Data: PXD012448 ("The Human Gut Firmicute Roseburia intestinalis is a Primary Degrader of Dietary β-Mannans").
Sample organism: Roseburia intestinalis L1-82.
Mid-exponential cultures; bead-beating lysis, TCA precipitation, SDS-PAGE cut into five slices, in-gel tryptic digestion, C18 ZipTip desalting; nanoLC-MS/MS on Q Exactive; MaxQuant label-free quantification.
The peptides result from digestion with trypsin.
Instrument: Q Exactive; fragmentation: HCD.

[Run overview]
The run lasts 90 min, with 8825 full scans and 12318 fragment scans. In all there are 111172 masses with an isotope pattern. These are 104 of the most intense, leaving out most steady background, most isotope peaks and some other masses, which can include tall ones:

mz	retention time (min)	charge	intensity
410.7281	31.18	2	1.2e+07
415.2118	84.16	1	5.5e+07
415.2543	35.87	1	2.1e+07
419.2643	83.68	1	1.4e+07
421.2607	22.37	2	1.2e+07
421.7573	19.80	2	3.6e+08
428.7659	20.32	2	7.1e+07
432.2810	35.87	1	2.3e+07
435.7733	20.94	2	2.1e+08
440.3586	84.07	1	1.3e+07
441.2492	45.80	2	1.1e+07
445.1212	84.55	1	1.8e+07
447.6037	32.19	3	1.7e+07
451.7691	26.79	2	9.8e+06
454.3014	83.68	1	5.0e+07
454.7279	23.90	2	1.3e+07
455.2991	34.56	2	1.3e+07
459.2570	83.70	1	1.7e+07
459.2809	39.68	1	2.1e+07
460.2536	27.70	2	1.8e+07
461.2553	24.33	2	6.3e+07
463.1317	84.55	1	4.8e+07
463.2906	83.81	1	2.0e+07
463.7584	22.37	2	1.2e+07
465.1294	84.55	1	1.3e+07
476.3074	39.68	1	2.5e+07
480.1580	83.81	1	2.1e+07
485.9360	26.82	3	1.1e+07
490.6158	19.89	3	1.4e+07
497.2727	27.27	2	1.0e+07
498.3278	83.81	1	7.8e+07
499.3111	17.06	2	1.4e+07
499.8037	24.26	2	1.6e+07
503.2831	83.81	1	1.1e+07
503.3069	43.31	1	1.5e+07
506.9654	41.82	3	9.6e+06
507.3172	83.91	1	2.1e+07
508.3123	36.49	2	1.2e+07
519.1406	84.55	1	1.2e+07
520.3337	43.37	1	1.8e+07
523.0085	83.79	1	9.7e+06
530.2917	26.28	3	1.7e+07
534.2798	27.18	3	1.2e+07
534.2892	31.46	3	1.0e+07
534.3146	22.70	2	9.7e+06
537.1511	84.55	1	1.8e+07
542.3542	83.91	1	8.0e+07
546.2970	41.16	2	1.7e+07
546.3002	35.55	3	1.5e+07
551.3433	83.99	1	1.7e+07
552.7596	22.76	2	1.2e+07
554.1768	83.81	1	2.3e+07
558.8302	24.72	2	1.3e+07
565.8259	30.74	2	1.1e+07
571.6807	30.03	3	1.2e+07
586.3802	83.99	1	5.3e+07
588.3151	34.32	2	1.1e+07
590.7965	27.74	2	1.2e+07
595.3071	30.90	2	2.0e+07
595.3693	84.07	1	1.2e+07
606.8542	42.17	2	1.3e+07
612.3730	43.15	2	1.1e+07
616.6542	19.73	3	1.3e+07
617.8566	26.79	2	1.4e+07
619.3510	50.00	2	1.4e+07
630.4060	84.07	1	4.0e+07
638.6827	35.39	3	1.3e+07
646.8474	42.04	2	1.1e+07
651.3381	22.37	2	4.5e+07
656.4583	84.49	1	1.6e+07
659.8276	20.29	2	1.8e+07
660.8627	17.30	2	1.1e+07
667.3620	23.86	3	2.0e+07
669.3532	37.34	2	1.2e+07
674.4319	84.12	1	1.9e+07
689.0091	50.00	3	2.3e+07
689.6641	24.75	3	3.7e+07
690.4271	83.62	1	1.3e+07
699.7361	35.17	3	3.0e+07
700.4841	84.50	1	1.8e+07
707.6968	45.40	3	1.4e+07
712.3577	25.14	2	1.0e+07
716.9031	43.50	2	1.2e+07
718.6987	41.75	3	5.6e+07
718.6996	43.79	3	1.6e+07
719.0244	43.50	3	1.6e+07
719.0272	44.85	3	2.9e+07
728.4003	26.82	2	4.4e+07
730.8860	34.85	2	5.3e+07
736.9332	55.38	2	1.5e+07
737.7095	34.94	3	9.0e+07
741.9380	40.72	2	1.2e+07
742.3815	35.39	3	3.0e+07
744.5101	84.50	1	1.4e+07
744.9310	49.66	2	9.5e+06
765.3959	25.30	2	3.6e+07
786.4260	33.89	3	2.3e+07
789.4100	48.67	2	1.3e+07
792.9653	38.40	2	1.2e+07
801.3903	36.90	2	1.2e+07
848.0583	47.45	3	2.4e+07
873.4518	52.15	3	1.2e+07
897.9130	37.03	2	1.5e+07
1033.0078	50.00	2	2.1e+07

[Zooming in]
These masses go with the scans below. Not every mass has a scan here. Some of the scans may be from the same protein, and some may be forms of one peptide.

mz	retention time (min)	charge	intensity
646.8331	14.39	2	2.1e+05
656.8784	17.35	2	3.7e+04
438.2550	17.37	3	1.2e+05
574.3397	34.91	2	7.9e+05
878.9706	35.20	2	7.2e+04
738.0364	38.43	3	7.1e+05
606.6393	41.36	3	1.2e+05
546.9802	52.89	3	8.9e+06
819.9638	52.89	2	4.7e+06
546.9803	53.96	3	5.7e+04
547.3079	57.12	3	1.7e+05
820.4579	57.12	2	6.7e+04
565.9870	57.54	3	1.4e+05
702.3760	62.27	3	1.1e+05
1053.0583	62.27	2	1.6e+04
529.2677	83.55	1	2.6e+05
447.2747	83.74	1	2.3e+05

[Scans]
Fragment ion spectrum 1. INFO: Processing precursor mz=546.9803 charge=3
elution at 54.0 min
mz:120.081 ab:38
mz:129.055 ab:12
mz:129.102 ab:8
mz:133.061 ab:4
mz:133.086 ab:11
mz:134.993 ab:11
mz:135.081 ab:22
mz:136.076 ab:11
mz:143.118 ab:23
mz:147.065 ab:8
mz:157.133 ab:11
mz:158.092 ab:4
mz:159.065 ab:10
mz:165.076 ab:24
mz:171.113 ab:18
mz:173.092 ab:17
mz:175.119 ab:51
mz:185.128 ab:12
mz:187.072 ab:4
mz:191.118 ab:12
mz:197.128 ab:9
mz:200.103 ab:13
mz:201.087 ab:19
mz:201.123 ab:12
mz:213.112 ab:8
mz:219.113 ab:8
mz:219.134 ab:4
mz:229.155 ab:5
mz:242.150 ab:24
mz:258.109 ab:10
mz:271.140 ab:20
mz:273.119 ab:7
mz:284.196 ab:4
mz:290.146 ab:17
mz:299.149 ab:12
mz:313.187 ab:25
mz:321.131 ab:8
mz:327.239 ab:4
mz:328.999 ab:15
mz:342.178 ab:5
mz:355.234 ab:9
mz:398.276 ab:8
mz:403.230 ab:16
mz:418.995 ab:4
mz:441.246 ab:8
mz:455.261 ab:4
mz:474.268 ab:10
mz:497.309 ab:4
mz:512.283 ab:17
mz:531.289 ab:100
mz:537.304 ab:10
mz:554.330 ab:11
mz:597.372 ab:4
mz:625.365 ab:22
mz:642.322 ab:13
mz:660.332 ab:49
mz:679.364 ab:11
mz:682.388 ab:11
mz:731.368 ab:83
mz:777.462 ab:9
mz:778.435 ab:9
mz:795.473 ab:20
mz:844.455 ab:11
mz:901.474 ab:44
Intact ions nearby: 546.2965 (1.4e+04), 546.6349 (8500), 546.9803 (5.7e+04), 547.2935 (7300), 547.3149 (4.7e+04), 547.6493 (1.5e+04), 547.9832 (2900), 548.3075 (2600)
Fragment annotation: {"175.119": "y1", "290.146": "y2", "403.230": "y3", "474.268": "y4", "531.289": "y5", "660.332": "y6", "731.368": "y7", "844.455": "y8", "901.474": "y9", "171.113": "b2", "284.196": "b3", "355.234": "b4", "554.330": "b6", "625.365": "b7", "795.473": "b9", "158.092": "y1-NH3", "273.119": "y2-NH3", "642.322": "y6-H2O", "537.304": "b6-NH3", "777.462": "b9-H2O", "143.118": "a2", "327.239": "a4", "597.372": "a7", "157.133": "int IA-CO", "173.092": "int AE-CO", "185.128": "int IA", "187.072": "int EG", "200.103": "int AQ", "201.087": "int AE", "242.150": "int GIA", "258.109": "int AEG", "271.140": "int AAQ", "313.187": "int QAL", "342.178": "int AAQA"}
Proposed peptide: IGIAAQALGIAEGALDR
Confidence: 99%

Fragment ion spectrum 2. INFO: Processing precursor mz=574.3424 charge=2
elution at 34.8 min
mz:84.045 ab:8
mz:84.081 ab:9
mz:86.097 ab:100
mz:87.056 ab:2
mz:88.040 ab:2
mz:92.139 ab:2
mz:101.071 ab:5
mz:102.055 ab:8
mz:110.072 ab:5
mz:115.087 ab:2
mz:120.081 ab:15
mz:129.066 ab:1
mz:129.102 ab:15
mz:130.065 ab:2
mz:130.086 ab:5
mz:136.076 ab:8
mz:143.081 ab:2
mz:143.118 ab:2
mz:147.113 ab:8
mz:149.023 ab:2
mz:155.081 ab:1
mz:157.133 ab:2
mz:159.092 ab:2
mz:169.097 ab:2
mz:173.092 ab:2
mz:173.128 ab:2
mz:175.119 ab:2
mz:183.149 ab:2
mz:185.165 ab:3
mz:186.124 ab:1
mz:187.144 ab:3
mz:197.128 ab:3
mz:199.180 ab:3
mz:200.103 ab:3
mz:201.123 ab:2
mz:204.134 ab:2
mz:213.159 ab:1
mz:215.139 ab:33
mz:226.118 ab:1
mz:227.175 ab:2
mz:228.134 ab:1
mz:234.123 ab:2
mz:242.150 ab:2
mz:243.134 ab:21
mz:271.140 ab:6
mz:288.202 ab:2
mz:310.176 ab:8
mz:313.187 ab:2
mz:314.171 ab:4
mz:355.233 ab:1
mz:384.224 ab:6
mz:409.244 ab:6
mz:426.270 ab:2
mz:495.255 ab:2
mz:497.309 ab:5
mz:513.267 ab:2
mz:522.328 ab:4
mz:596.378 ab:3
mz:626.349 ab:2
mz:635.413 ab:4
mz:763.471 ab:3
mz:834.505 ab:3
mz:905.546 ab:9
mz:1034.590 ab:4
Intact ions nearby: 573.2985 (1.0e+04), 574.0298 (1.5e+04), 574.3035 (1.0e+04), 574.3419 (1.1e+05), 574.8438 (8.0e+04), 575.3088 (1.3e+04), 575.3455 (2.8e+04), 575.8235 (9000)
Fragment annotation: {"147.113": "y1", "310.176": "y2", "409.244": "y3", "522.328": "y4", "635.413": "y5", "763.471": "y6", "834.505": "y7", "905.546": "y8", "1034.590": "y9", "243.134": "b2", "314.171": "b3", "513.267": "b5", "626.349": "b6", "129.102": "y1-H2O", "130.086": "y1-NH3", "495.255": "b5-H2O", "215.139": "a2", "115.087": "int AA-CO", "143.081": "int AA", "185.165": "int LV-CO", "199.180": "int LL-CO", "200.103": "int AQ", "213.159": "int LV", "227.175": "int LL", "242.150": "int QL", "271.140": "int AAQ", "313.187": "int AQL", "355.233": "int QLL", "384.224": "int AAQL", "426.270": "int AQLL", "84.045": "imm. E-H2O", "84.081": "imm. K-NH3", "86.097": "imm. L/I", "101.071": "imm. Q", "102.055": "imm. E", "136.076": "imm. Y"}
Proposed peptide: IEAAQLLVYK
Confidence: 99%

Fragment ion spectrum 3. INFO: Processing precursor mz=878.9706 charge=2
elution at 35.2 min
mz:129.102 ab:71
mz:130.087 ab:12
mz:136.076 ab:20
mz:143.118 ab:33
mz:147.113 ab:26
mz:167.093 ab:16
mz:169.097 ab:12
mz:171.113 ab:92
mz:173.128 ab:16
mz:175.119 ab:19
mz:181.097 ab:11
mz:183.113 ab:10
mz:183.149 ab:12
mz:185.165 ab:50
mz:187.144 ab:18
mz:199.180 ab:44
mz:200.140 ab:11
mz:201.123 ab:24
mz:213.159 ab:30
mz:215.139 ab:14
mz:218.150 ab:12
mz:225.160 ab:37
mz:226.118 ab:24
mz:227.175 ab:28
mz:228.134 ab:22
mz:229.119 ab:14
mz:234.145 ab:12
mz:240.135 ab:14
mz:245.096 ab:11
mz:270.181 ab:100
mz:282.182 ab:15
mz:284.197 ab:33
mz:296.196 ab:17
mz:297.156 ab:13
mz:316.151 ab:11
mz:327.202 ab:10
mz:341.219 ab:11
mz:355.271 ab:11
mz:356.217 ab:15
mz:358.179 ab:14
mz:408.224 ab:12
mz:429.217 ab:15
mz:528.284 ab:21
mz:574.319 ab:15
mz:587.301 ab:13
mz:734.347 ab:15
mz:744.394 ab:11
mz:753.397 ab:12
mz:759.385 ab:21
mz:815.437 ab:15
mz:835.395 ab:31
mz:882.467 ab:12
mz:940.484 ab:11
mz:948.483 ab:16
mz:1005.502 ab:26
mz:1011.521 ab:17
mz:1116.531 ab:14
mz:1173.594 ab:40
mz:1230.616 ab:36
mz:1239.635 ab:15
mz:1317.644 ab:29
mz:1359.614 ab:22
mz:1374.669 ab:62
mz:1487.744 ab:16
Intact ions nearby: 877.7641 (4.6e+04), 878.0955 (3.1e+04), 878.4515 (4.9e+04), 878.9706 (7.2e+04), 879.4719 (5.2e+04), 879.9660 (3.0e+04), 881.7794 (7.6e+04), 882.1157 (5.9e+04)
Fragment annotation: {"147.113": "y1", "218.150": "y2", "574.319": "y6", "734.347": "y7", "835.395": "y8", "948.483": "y9", "1005.502": "y10", "1173.594": "y12", "587.301": "y12 2+", "1230.616": "y13", "1317.644": "y14", "1374.669": "y15", "1487.744": "y16", "171.113": "b2", "270.181": "b3", "129.102": "y1-H2O", "130.087": "y1-NH3", "200.140": "y2-H2O", "201.123": "y2-NH3", "143.118": "a2", "169.097": "int PA", "185.165": "int VI-CO", "187.144": "int LT-CO", "213.159": "int VI", "215.139": "int LT", "226.118": "int GPA", "229.119": "int DL", "284.197": "int AVI", "341.219": "int AVIG"}
Proposed peptide: VAVIGSGPAGLTC[Carbamidomethyl]AGDLAK
Confidence: 99%

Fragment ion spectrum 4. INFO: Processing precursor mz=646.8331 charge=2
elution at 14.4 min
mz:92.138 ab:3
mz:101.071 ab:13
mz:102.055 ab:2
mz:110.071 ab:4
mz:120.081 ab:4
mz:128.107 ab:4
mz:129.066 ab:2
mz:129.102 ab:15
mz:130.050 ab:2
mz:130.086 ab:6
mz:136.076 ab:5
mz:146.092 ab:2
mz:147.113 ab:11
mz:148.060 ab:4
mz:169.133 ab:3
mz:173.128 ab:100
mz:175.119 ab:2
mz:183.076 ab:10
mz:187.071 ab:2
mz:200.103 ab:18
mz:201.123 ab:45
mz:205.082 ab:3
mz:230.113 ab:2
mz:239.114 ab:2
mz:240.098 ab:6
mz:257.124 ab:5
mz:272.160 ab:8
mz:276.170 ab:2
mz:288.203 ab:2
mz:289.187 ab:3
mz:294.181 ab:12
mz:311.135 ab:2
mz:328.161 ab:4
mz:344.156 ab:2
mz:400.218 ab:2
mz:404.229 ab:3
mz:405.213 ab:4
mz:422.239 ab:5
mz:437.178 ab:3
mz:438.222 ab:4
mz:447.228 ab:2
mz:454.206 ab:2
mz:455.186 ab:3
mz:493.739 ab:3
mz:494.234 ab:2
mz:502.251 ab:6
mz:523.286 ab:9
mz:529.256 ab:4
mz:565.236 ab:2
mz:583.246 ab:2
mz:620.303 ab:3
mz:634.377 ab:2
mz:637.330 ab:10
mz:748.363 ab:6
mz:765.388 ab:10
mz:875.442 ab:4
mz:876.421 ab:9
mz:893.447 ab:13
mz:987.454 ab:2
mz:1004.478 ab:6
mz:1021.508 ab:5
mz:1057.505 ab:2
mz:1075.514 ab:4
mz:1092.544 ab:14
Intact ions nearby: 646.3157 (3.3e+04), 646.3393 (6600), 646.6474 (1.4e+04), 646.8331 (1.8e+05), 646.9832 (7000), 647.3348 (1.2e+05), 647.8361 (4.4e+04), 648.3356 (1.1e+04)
Fragment annotation: {"147.113": "y1", "294.181": "y2", "422.239": "y3", "523.286": "y4", "637.330": "y5", "765.388": "y6", "893.447": "y7", "447.228": "y7 2+", "1021.508": "y8", "1092.544": "y9", "201.123": "b2", "272.160": "b3", "400.218": "b4", "129.102": "y1-H2O", "130.086": "y1-NH3", "276.170": "y2-H2O", "404.229": "y3-H2O", "405.213": "y3-NH3", "620.303": "y5-NH3", "748.363": "y6-NH3", "875.442": "y7-H2O", "876.421": "y7-NH3", "438.222": "y7-H2O 2+", "1004.478": "y8-NH3", "502.251": "y8-H2O 2+", "1075.514": "y9-NH3", "173.128": "a2", "200.103": "int AQ", "230.113": "int TQ", "257.124": "int QQ", "328.161": "int AQQ", "344.156": "int QNT", "101.071": "imm. Q", "120.081": "imm. F"}
Proposed peptide: SIAQQQNTQFK
Confidence: 99%

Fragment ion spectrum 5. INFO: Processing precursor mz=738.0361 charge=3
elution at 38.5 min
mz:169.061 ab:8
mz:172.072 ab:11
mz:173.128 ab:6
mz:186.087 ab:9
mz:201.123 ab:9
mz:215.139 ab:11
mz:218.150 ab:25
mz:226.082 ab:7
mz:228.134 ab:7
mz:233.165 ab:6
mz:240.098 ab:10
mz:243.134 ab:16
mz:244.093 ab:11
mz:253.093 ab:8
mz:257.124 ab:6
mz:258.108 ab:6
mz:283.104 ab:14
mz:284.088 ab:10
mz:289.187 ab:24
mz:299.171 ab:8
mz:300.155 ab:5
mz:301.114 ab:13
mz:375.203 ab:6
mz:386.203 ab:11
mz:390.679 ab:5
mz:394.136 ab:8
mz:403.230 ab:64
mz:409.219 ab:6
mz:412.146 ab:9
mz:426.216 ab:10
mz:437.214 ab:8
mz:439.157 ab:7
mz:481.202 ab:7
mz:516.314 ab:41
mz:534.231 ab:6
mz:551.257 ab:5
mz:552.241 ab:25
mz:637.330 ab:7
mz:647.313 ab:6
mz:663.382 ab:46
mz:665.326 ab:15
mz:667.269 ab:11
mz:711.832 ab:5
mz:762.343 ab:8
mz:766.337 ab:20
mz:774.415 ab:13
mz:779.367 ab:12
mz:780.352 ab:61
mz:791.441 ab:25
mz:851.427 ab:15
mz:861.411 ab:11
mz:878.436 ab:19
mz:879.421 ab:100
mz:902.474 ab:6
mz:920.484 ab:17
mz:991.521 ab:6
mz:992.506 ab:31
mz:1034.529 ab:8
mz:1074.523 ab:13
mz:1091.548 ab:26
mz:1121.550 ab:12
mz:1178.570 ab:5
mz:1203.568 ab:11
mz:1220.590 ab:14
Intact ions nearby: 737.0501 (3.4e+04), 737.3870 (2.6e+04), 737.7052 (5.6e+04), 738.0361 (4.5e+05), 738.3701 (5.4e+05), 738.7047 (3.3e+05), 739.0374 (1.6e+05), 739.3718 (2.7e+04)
Fragment annotation: no ion series assigned
Proposed peptide: none found

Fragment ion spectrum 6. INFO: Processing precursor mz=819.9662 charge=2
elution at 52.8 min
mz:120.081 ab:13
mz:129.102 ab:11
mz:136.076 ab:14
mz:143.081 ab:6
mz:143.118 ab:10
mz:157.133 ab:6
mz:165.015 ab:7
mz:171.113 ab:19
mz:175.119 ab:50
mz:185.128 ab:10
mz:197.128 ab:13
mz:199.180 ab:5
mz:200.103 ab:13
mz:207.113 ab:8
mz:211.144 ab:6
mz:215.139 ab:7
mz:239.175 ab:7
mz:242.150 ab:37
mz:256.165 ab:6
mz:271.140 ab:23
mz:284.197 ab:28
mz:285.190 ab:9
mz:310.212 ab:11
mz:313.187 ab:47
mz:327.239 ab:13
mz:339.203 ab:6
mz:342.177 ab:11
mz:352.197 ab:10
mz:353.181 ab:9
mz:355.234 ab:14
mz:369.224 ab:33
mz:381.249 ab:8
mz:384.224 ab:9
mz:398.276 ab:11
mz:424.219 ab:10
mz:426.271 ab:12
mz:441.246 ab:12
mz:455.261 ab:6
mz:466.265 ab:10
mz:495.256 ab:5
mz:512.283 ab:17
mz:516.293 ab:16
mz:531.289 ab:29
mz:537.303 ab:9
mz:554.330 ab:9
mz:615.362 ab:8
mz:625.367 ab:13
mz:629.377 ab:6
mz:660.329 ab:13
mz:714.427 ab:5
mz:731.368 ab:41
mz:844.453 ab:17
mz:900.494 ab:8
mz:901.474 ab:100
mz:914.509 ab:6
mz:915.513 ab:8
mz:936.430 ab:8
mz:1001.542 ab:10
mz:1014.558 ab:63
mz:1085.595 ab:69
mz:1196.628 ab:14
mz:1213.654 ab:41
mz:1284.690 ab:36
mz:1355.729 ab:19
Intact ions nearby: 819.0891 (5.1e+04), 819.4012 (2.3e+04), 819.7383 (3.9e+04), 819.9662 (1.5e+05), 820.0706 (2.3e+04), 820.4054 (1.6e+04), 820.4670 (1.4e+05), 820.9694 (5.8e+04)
The same neutral mass as scan 1, in a different charge state. Shared peaks include that scan's b6, b7, y1, y5, y6, y7, y8 and y9.
Fragment annotation: {"175.119": "y1", "531.289": "y5", "660.329": "y6", "731.368": "y7", "844.453": "y8", "901.474": "y9", "1014.558": "y10", "1085.595": "y11", "1213.654": "y12", "1284.690": "y13", "1355.729": "y14", "171.113": "b2", "284.197": "b3", "355.234": "b4", "426.271": "b5", "554.330": "b6", "625.367": "b7", "1196.628": "y12-NH3", "537.303": "b6-NH3", "143.118": "a2", "327.239": "a4", "398.276": "a5", "143.081": "int AA", "157.133": "int IA-CO", "185.128": "int IA", "200.103": "int AQ", "242.150": "int GIA", "256.165": "int IAA", "271.140": "int AAQ", "313.187": "int QAL", "342.177": "int AAQA", "384.224": "int IAAQ"}
Proposed peptide: IGIAAQALGIAEGALDR
Confidence: 99%

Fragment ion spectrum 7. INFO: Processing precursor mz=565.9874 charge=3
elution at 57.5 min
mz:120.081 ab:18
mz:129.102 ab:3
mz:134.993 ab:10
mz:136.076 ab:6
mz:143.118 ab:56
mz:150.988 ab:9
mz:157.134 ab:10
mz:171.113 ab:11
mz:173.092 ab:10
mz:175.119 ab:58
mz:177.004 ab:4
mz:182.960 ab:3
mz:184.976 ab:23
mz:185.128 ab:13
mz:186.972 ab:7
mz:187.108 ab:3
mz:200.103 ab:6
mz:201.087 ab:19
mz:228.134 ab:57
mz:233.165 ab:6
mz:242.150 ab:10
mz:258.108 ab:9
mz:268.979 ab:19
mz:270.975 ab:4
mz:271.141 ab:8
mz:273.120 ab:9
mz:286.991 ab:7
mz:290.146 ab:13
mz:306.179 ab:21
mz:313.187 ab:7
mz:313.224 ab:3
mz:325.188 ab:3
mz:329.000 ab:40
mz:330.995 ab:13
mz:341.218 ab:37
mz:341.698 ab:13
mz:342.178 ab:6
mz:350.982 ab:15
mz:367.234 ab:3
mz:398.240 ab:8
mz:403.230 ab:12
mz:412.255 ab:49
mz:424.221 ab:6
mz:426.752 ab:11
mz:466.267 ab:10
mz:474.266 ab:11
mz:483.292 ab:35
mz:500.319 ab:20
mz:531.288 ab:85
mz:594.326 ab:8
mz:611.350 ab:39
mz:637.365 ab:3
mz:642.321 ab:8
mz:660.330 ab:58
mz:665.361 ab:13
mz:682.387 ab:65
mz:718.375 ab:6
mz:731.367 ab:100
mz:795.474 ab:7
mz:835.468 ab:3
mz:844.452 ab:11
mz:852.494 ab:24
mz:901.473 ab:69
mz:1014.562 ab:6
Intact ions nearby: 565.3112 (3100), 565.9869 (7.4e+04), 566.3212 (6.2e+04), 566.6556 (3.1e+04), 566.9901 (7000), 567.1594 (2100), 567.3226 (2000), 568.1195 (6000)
Against scan 1, this peptide measures about 57.02 Da heavier. Shared peaks include scan 1's y2, y3, y4, y5, y6, y7, y8 and y9. Shifted by that mass: that scan's b2 to 228.134, b3 to 341.218, b4 to 412.255, b6 to 611.350, b7 to 682.387.
Fragment annotation: {"175.119": "y1", "290.146": "y2", "403.230": "y3", "474.266": "y4", "531.288": "y5", "660.330": "y6", "731.367": "y7", "844.452": "y8", "901.473": "y9", "1014.562": "y10", "171.113": "b1", "228.134": "b2", "341.218": "b3", "412.255": "b4", "483.292": "b5", "611.350": "b6", "682.387": "b7", "795.474": "b8", "852.494": "b9", "273.120": "y2-NH3", "642.321": "y6-H2O", "594.326": "b6-NH3", "665.361": "b7-NH3", "835.468": "b9-NH3", "143.118": "a1", "313.224": "a3", "157.134": "int IA-CO", "173.092": "int AE-CO", "185.128": "int IA", "200.103": "int AQ", "201.087": "int AE", "242.150": "int GIA", "258.108": "int AEG", "271.141": "int AAQ", "313.187": "int QAL", "342.178": "int AAQA"}
Proposed peptide: [Carbamidomethyl]-IGIAAQALGIAEGALDR
Confidence: 80%
Runners-up: other (confidence 20%)

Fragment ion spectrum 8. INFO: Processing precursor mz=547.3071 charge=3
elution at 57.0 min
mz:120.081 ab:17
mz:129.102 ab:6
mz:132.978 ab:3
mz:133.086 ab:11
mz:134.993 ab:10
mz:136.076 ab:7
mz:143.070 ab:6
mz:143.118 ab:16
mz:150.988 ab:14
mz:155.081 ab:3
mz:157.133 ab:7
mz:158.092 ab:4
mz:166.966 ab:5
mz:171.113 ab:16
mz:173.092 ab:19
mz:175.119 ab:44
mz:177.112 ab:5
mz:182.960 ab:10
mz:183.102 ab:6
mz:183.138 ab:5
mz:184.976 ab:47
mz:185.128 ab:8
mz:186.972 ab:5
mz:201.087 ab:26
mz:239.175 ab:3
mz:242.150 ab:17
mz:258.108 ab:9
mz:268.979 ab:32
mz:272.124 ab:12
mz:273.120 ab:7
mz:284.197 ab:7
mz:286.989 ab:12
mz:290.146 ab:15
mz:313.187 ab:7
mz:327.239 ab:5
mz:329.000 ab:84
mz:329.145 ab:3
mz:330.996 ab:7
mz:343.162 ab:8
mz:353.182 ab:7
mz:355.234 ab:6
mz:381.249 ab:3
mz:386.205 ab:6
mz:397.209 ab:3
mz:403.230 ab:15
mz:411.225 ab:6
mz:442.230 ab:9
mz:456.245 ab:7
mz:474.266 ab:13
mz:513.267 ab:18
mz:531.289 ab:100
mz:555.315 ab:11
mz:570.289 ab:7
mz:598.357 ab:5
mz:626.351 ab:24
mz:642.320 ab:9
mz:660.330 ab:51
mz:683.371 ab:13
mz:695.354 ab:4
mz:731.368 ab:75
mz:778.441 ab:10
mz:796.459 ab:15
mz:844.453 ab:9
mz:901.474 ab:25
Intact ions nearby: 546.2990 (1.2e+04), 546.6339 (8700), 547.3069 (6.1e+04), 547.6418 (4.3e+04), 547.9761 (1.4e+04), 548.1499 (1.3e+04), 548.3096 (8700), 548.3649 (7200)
Against scan 1, this peptide measures about 0.98 Da heavier. The peaks in common include that scan's y2, y3, y4, y5, y6, y7, y8 and y9. Shifted by that mass: scan 1's b6 to 555.315, b7 to 626.351, b9 to 796.459.
Fragment annotation: {"175.119": "y1", "290.146": "y2", "403.230": "y3", "474.266": "y4", "531.289": "y5", "660.330": "y6", "731.368": "y7", "844.453": "y8", "901.474": "y9", "171.113": "b2", "284.197": "b3", "355.234": "b4", "555.315": "b6", "626.351": "b7", "796.459": "b9", "158.092": "y1-NH3", "273.120": "y2-NH3", "386.205": "y3-NH3", "642.320": "y6-H2O", "442.230": "y9-H2O 2+", "778.441": "b9-H2O", "143.118": "a2", "327.239": "a4", "598.357": "a7", "157.133": "int IA-CO", "173.092": "int AQ[Deamidated]-CO", "185.128": "int IA", "201.087": "int AQ[Deamidated]", "242.150": "int GIA", "258.108": "int AEG", "272.124": "int AAQ[Deamidated]", "313.187": "int GIAA", "329.145": "int AEGA", "343.162": "int AAQ[Deamidated]A"}
Proposed peptide: IGIAAQ[Deamidated]ALGIAEGALDR
Confidence: 98%

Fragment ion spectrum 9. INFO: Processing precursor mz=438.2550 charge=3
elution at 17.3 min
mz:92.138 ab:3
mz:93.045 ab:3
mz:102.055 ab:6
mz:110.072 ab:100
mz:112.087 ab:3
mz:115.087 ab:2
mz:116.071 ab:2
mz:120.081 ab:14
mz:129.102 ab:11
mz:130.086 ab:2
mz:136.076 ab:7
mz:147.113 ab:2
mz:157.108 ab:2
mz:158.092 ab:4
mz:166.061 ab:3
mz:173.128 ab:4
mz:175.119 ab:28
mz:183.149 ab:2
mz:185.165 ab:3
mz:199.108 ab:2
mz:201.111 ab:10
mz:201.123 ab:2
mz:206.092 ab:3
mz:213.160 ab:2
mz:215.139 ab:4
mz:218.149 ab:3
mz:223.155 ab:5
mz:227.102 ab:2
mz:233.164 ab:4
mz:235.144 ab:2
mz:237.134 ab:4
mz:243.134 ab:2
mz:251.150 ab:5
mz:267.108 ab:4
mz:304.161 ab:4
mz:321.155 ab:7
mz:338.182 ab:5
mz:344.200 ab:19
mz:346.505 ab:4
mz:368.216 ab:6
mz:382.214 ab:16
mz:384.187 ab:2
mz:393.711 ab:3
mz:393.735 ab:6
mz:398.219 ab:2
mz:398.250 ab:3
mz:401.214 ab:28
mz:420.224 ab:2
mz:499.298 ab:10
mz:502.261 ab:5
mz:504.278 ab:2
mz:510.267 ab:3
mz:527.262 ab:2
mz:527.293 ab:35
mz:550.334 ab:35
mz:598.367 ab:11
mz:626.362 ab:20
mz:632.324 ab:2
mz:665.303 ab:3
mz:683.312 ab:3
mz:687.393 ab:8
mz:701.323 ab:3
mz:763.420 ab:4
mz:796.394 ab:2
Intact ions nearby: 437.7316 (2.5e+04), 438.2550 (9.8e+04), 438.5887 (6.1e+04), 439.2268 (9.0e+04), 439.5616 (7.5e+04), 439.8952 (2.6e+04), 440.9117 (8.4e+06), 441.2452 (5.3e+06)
Fragment annotation: {"175.119": "y1", "338.182": "y2", "550.334": "y4", "687.393": "y5", "344.200": "y5 2+", "393.735": "y6 2+", "398.250": "b4", "527.293": "b5", "626.362": "b6", "763.420": "b7", "382.214": "b7 2+", "157.108": "y1-H2O", "158.092": "y1-NH3", "321.155": "y2-NH3", "420.224": "y3-NH3", "510.267": "b5-NH3", "499.298": "a5", "598.367": "a6", "185.165": "int IV-CO", "213.160": "int IV", "223.155": "int HI-CO", "237.134": "int VH", "251.150": "int HI", "102.055": "imm. E", "110.072": "imm. H", "112.087": "imm. R-NH3", "136.076": "imm. Y"}
Proposed peptide: RLGAEVHIVYR
Confidence: 99%

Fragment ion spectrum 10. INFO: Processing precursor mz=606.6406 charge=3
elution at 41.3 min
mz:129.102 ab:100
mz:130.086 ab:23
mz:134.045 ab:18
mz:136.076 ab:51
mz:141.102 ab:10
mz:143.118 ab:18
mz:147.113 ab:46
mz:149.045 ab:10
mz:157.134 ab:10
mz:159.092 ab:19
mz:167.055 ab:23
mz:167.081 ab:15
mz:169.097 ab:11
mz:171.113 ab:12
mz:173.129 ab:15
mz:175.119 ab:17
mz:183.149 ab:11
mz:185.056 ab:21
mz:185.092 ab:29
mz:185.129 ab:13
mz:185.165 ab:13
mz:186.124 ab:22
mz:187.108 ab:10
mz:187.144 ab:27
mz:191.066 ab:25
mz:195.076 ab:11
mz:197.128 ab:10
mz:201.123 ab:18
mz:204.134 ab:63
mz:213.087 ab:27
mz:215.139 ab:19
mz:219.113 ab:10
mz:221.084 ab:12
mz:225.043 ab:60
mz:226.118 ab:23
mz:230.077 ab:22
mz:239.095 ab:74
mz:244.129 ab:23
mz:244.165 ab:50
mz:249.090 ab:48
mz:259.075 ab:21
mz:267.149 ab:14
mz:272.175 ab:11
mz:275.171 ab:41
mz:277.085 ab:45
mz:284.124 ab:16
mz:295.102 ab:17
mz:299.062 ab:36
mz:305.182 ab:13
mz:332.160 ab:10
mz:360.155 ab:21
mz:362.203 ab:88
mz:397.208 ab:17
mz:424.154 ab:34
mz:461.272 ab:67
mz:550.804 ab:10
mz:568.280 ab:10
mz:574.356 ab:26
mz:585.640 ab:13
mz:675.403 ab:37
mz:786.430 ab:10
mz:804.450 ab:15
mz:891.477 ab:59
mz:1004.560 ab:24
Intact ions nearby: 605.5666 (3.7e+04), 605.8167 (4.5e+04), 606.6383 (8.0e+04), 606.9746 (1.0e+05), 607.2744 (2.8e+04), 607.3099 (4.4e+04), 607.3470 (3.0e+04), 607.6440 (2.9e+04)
Fragment annotation: {"147.113": "y1", "204.134": "y2", "275.171": "y3", "362.203": "y4", "461.272": "y5", "574.356": "y6", "675.403": "y7", "804.450": "y8", "891.477": "y9", "1004.560": "y10", "277.085": "b2", "424.154": "b3", "129.102": "y1-H2O", "130.086": "y1-NH3", "186.124": "y2-H2O", "187.108": "y2-NH3", "786.430": "y8-H2O", "213.087": "b2-CH4SO", "259.075": "b2-H2O", "360.155": "b3-CH4SO", "249.090": "a2"}
Proposed peptide: M[Oxidation]EFFDKLSETIVSAGK
Confidence: 99%

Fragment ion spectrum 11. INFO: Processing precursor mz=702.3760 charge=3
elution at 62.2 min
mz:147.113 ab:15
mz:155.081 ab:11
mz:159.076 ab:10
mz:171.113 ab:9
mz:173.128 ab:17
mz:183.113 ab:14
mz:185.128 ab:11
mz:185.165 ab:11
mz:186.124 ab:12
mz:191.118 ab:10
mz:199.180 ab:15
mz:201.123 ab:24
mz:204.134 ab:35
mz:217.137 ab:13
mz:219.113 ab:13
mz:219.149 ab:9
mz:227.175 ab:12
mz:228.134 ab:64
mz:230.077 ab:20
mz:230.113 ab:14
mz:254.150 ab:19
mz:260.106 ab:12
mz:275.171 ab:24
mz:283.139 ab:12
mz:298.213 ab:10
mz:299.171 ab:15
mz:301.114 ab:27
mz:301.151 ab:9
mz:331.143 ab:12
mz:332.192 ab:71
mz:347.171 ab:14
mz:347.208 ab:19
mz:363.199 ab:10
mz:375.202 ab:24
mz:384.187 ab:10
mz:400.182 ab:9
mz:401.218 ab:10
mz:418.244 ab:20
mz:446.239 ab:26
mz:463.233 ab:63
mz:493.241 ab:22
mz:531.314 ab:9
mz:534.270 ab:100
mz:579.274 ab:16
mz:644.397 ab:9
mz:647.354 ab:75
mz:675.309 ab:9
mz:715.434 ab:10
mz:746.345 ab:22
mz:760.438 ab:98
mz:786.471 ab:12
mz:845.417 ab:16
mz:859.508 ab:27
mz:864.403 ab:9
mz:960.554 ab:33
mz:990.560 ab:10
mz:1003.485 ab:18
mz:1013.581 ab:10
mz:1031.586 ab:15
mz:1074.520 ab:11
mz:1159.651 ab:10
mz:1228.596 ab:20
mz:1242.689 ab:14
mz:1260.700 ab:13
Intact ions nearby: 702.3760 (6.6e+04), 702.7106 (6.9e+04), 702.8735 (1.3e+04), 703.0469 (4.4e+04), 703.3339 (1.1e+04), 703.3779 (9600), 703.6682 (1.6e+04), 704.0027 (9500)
Fragment annotation: {"147.113": "y1", "204.134": "y2", "275.171": "y3", "332.192": "y4", "463.233": "y5", "534.270": "y6", "647.354": "y7", "760.438": "y8", "859.508": "y9", "960.554": "y10", "1031.586": "y11", "1159.651": "y13", "1260.700": "y14", "228.134": "b3", "375.202": "b4", "446.239": "b5", "675.309": "b8", "746.345": "b9", "845.417": "b10", "1003.485": "b12", "1074.520": "b13", "186.124": "y2-H2O", "1013.581": "y11-H2O", "1242.689": "y14-H2O", "1228.596": "b15-H2O", "347.208": "a4", "418.244": "a5", "159.076": "int TG", "171.113": "int AV", "173.128": "int VT-CO", "183.113": "int VT-H2O", "185.128": "int LA", "191.118": "int FA-CO", "199.180": "int IL-CO", "201.123": "int VT", "219.113": "int FA", "227.175": "int IL", "230.077": "int GGD", "230.113": "int TGA", "260.106": "int AMG", "298.213": "int ILA", "301.114": "int AGGD", "301.151": "int TGAA", "331.143": "int AMGA"}
Proposed peptide: AGVFAGGDAVTGAATVILAMGAGK
Confidence: 99%

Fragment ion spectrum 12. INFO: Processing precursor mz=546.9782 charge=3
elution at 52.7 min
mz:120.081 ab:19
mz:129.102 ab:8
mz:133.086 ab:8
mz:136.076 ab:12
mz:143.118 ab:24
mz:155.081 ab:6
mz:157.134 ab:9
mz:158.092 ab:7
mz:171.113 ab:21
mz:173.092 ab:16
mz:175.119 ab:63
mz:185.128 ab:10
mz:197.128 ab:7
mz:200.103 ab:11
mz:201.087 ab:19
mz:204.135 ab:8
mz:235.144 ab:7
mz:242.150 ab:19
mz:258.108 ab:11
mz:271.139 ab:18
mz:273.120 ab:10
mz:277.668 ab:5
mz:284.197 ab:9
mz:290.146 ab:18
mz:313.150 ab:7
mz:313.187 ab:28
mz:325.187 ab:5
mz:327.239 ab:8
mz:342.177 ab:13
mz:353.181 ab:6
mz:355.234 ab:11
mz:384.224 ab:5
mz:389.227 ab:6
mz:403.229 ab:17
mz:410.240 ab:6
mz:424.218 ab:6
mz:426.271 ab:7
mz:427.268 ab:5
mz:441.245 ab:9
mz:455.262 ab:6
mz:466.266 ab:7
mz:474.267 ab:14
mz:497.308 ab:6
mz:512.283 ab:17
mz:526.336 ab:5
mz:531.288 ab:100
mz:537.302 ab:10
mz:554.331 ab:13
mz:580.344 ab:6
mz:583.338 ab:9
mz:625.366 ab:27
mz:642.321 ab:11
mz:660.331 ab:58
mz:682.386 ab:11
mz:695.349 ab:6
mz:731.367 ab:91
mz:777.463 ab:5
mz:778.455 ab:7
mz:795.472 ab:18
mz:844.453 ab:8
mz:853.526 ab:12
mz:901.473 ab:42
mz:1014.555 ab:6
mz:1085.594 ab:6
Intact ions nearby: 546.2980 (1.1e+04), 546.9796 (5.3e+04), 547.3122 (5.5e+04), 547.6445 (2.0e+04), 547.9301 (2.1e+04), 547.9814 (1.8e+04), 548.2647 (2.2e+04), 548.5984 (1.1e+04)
The same neutral mass as scan 6, at another charge and at about the same time. Shared peaks include that scan's y1, y5, y6, y7, y8, y9, y10 and y11.
Fragment annotation: {"175.119": "y1", "290.146": "y2", "403.229": "y3", "474.267": "y4", "531.288": "y5", "660.331": "y6", "731.367": "y7", "844.453": "y8", "901.473": "y9", "1014.555": "y10", "1085.594": "y11", "171.113": "b2", "284.197": "b3", "355.234": "b4", "426.271": "b5", "554.331": "b6", "625.366": "b7", "795.472": "b9", "158.092": "y1-NH3", "273.120": "y2-NH3", "642.321": "y6-H2O", "537.302": "b6-NH3", "777.463": "b9-H2O", "143.118": "a2", "327.239": "a4", "526.336": "a6", "157.134": "int IA-CO", "173.092": "int AE-CO", "185.128": "int IA", "200.103": "int AQ", "201.087": "int AE", "242.150": "int GIA", "258.108": "int AEG", "271.139": "int AAQ", "313.187": "int QAL", "342.177": "int AAQA", "384.224": "int IAAQ"}
Proposed peptide: IGIAAQALGIAEGALDR
Confidence: 99%

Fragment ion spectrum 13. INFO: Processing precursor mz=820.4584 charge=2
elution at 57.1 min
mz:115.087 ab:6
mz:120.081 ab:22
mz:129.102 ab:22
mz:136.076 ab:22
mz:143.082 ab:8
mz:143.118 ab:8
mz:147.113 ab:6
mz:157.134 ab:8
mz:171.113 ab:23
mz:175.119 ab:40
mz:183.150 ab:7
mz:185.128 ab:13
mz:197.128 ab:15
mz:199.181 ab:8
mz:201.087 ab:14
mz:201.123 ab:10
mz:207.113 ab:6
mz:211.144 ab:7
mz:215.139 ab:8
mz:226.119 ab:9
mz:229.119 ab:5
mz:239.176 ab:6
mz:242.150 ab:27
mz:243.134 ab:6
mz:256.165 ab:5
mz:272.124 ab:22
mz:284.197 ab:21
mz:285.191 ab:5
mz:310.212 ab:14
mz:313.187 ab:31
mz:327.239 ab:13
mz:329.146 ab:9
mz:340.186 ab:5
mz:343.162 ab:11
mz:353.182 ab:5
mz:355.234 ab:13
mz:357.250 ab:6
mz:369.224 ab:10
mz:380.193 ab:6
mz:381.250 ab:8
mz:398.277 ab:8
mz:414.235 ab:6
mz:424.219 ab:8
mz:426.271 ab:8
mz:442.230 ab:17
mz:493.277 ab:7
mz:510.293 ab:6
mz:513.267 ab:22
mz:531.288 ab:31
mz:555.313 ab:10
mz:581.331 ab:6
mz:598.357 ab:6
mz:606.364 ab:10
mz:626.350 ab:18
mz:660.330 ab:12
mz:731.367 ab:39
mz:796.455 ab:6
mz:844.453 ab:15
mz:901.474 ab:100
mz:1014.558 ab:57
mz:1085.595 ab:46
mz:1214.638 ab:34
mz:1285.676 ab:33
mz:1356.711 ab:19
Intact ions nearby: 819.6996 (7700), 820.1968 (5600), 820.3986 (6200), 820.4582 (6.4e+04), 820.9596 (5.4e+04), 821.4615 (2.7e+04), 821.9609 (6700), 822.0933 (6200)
Same neutral mass as scan 8, at another charge and at about the same time. Recurring here: scan 8's b7, b9, y1, y5, y6, y7, y8 and y9.
Fragment annotation: {"175.119": "y1", "531.288": "y5", "660.330": "y6", "731.367": "y7", "844.453": "y8", "901.474": "y9", "1014.558": "y10", "1085.595": "y11", "1214.638": "y12", "1285.676": "y13", "1356.711": "y14", "171.113": "b2", "284.197": "b3", "355.234": "b4", "426.271": "b5", "555.313": "b6", "626.350": "b7", "796.455": "b9", "442.230": "y9-H2O 2+", "143.118": "a2", "327.239": "a4", "398.277": "a5", "598.357": "a7", "115.087": "int AA-CO", "143.082": "int AA", "157.134": "int IA-CO", "185.128": "int IA", "201.087": "int AQ[Deamidated]", "201.123": "int LD-CO", "229.119": "int LD", "242.150": "int GIA", "256.165": "int IAA", "272.124": "int AAQ[Deamidated]", "313.187": "int GIAA", "329.146": "int AEGA", "343.162": "int AAQ[Deamidated]A"}
Proposed peptide: IGIAAQ[Deamidated]ALGIAEGALDR
Confidence: 99%

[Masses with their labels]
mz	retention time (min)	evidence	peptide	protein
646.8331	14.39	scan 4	SIAQQQNTQFK	bcd
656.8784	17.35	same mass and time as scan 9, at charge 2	RLGAEVHIVYR	gltA
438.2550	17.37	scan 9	RLGAEVHIVYR	gltA
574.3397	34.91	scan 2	IEAAQLLVYK	bcd
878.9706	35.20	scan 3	VAVIGSGPAGLTC[Carbamidomethyl]AGDLAK	gltA
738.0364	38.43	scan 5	no label	-
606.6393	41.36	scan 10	M[Oxidation]EFFDKLSETIVSAGK	Zinc-ribbon domain-containing protein (C7GAT5)
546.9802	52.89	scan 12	IGIAAQALGIAEGALDR	bcd
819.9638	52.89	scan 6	IGIAAQALGIAEGALDR	bcd
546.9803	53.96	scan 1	IGIAAQALGIAEGALDR	bcd
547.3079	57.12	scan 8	IGIAAQ[Deamidated]ALGIAEGALDR	bcd
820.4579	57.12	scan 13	IGIAAQ[Deamidated]ALGIAEGALDR	bcd
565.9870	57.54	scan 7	[Carbamidomethyl]-IGIAAQALGIAEGALDR (uncertain)	bcd, if the peptide is right
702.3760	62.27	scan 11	AGVFAGGDAVTGAATVILAMGAGK	gltA
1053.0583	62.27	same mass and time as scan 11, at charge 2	AGVFAGGDAVTGAATVILAMGAGK	gltA
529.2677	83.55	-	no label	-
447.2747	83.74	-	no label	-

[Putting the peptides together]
- Scans 1, 2, 4, 6, 8, 12 and 13: 3 peptides of Acyl-CoA dehydrogenase, C-terminal domain protein (bcd, C7G575). These scans cover residues 249-265, 279-289 and 297-306 of its 384 residues. Scan 7 may belong here too.
- Scans 3, 9 and 11: 3 peptides of Glutamate synthase (NADPH), homotetrameric (gltA, C7G817). These scans cover residues 141-159, 300-310 and 425-448 of its 461 residues.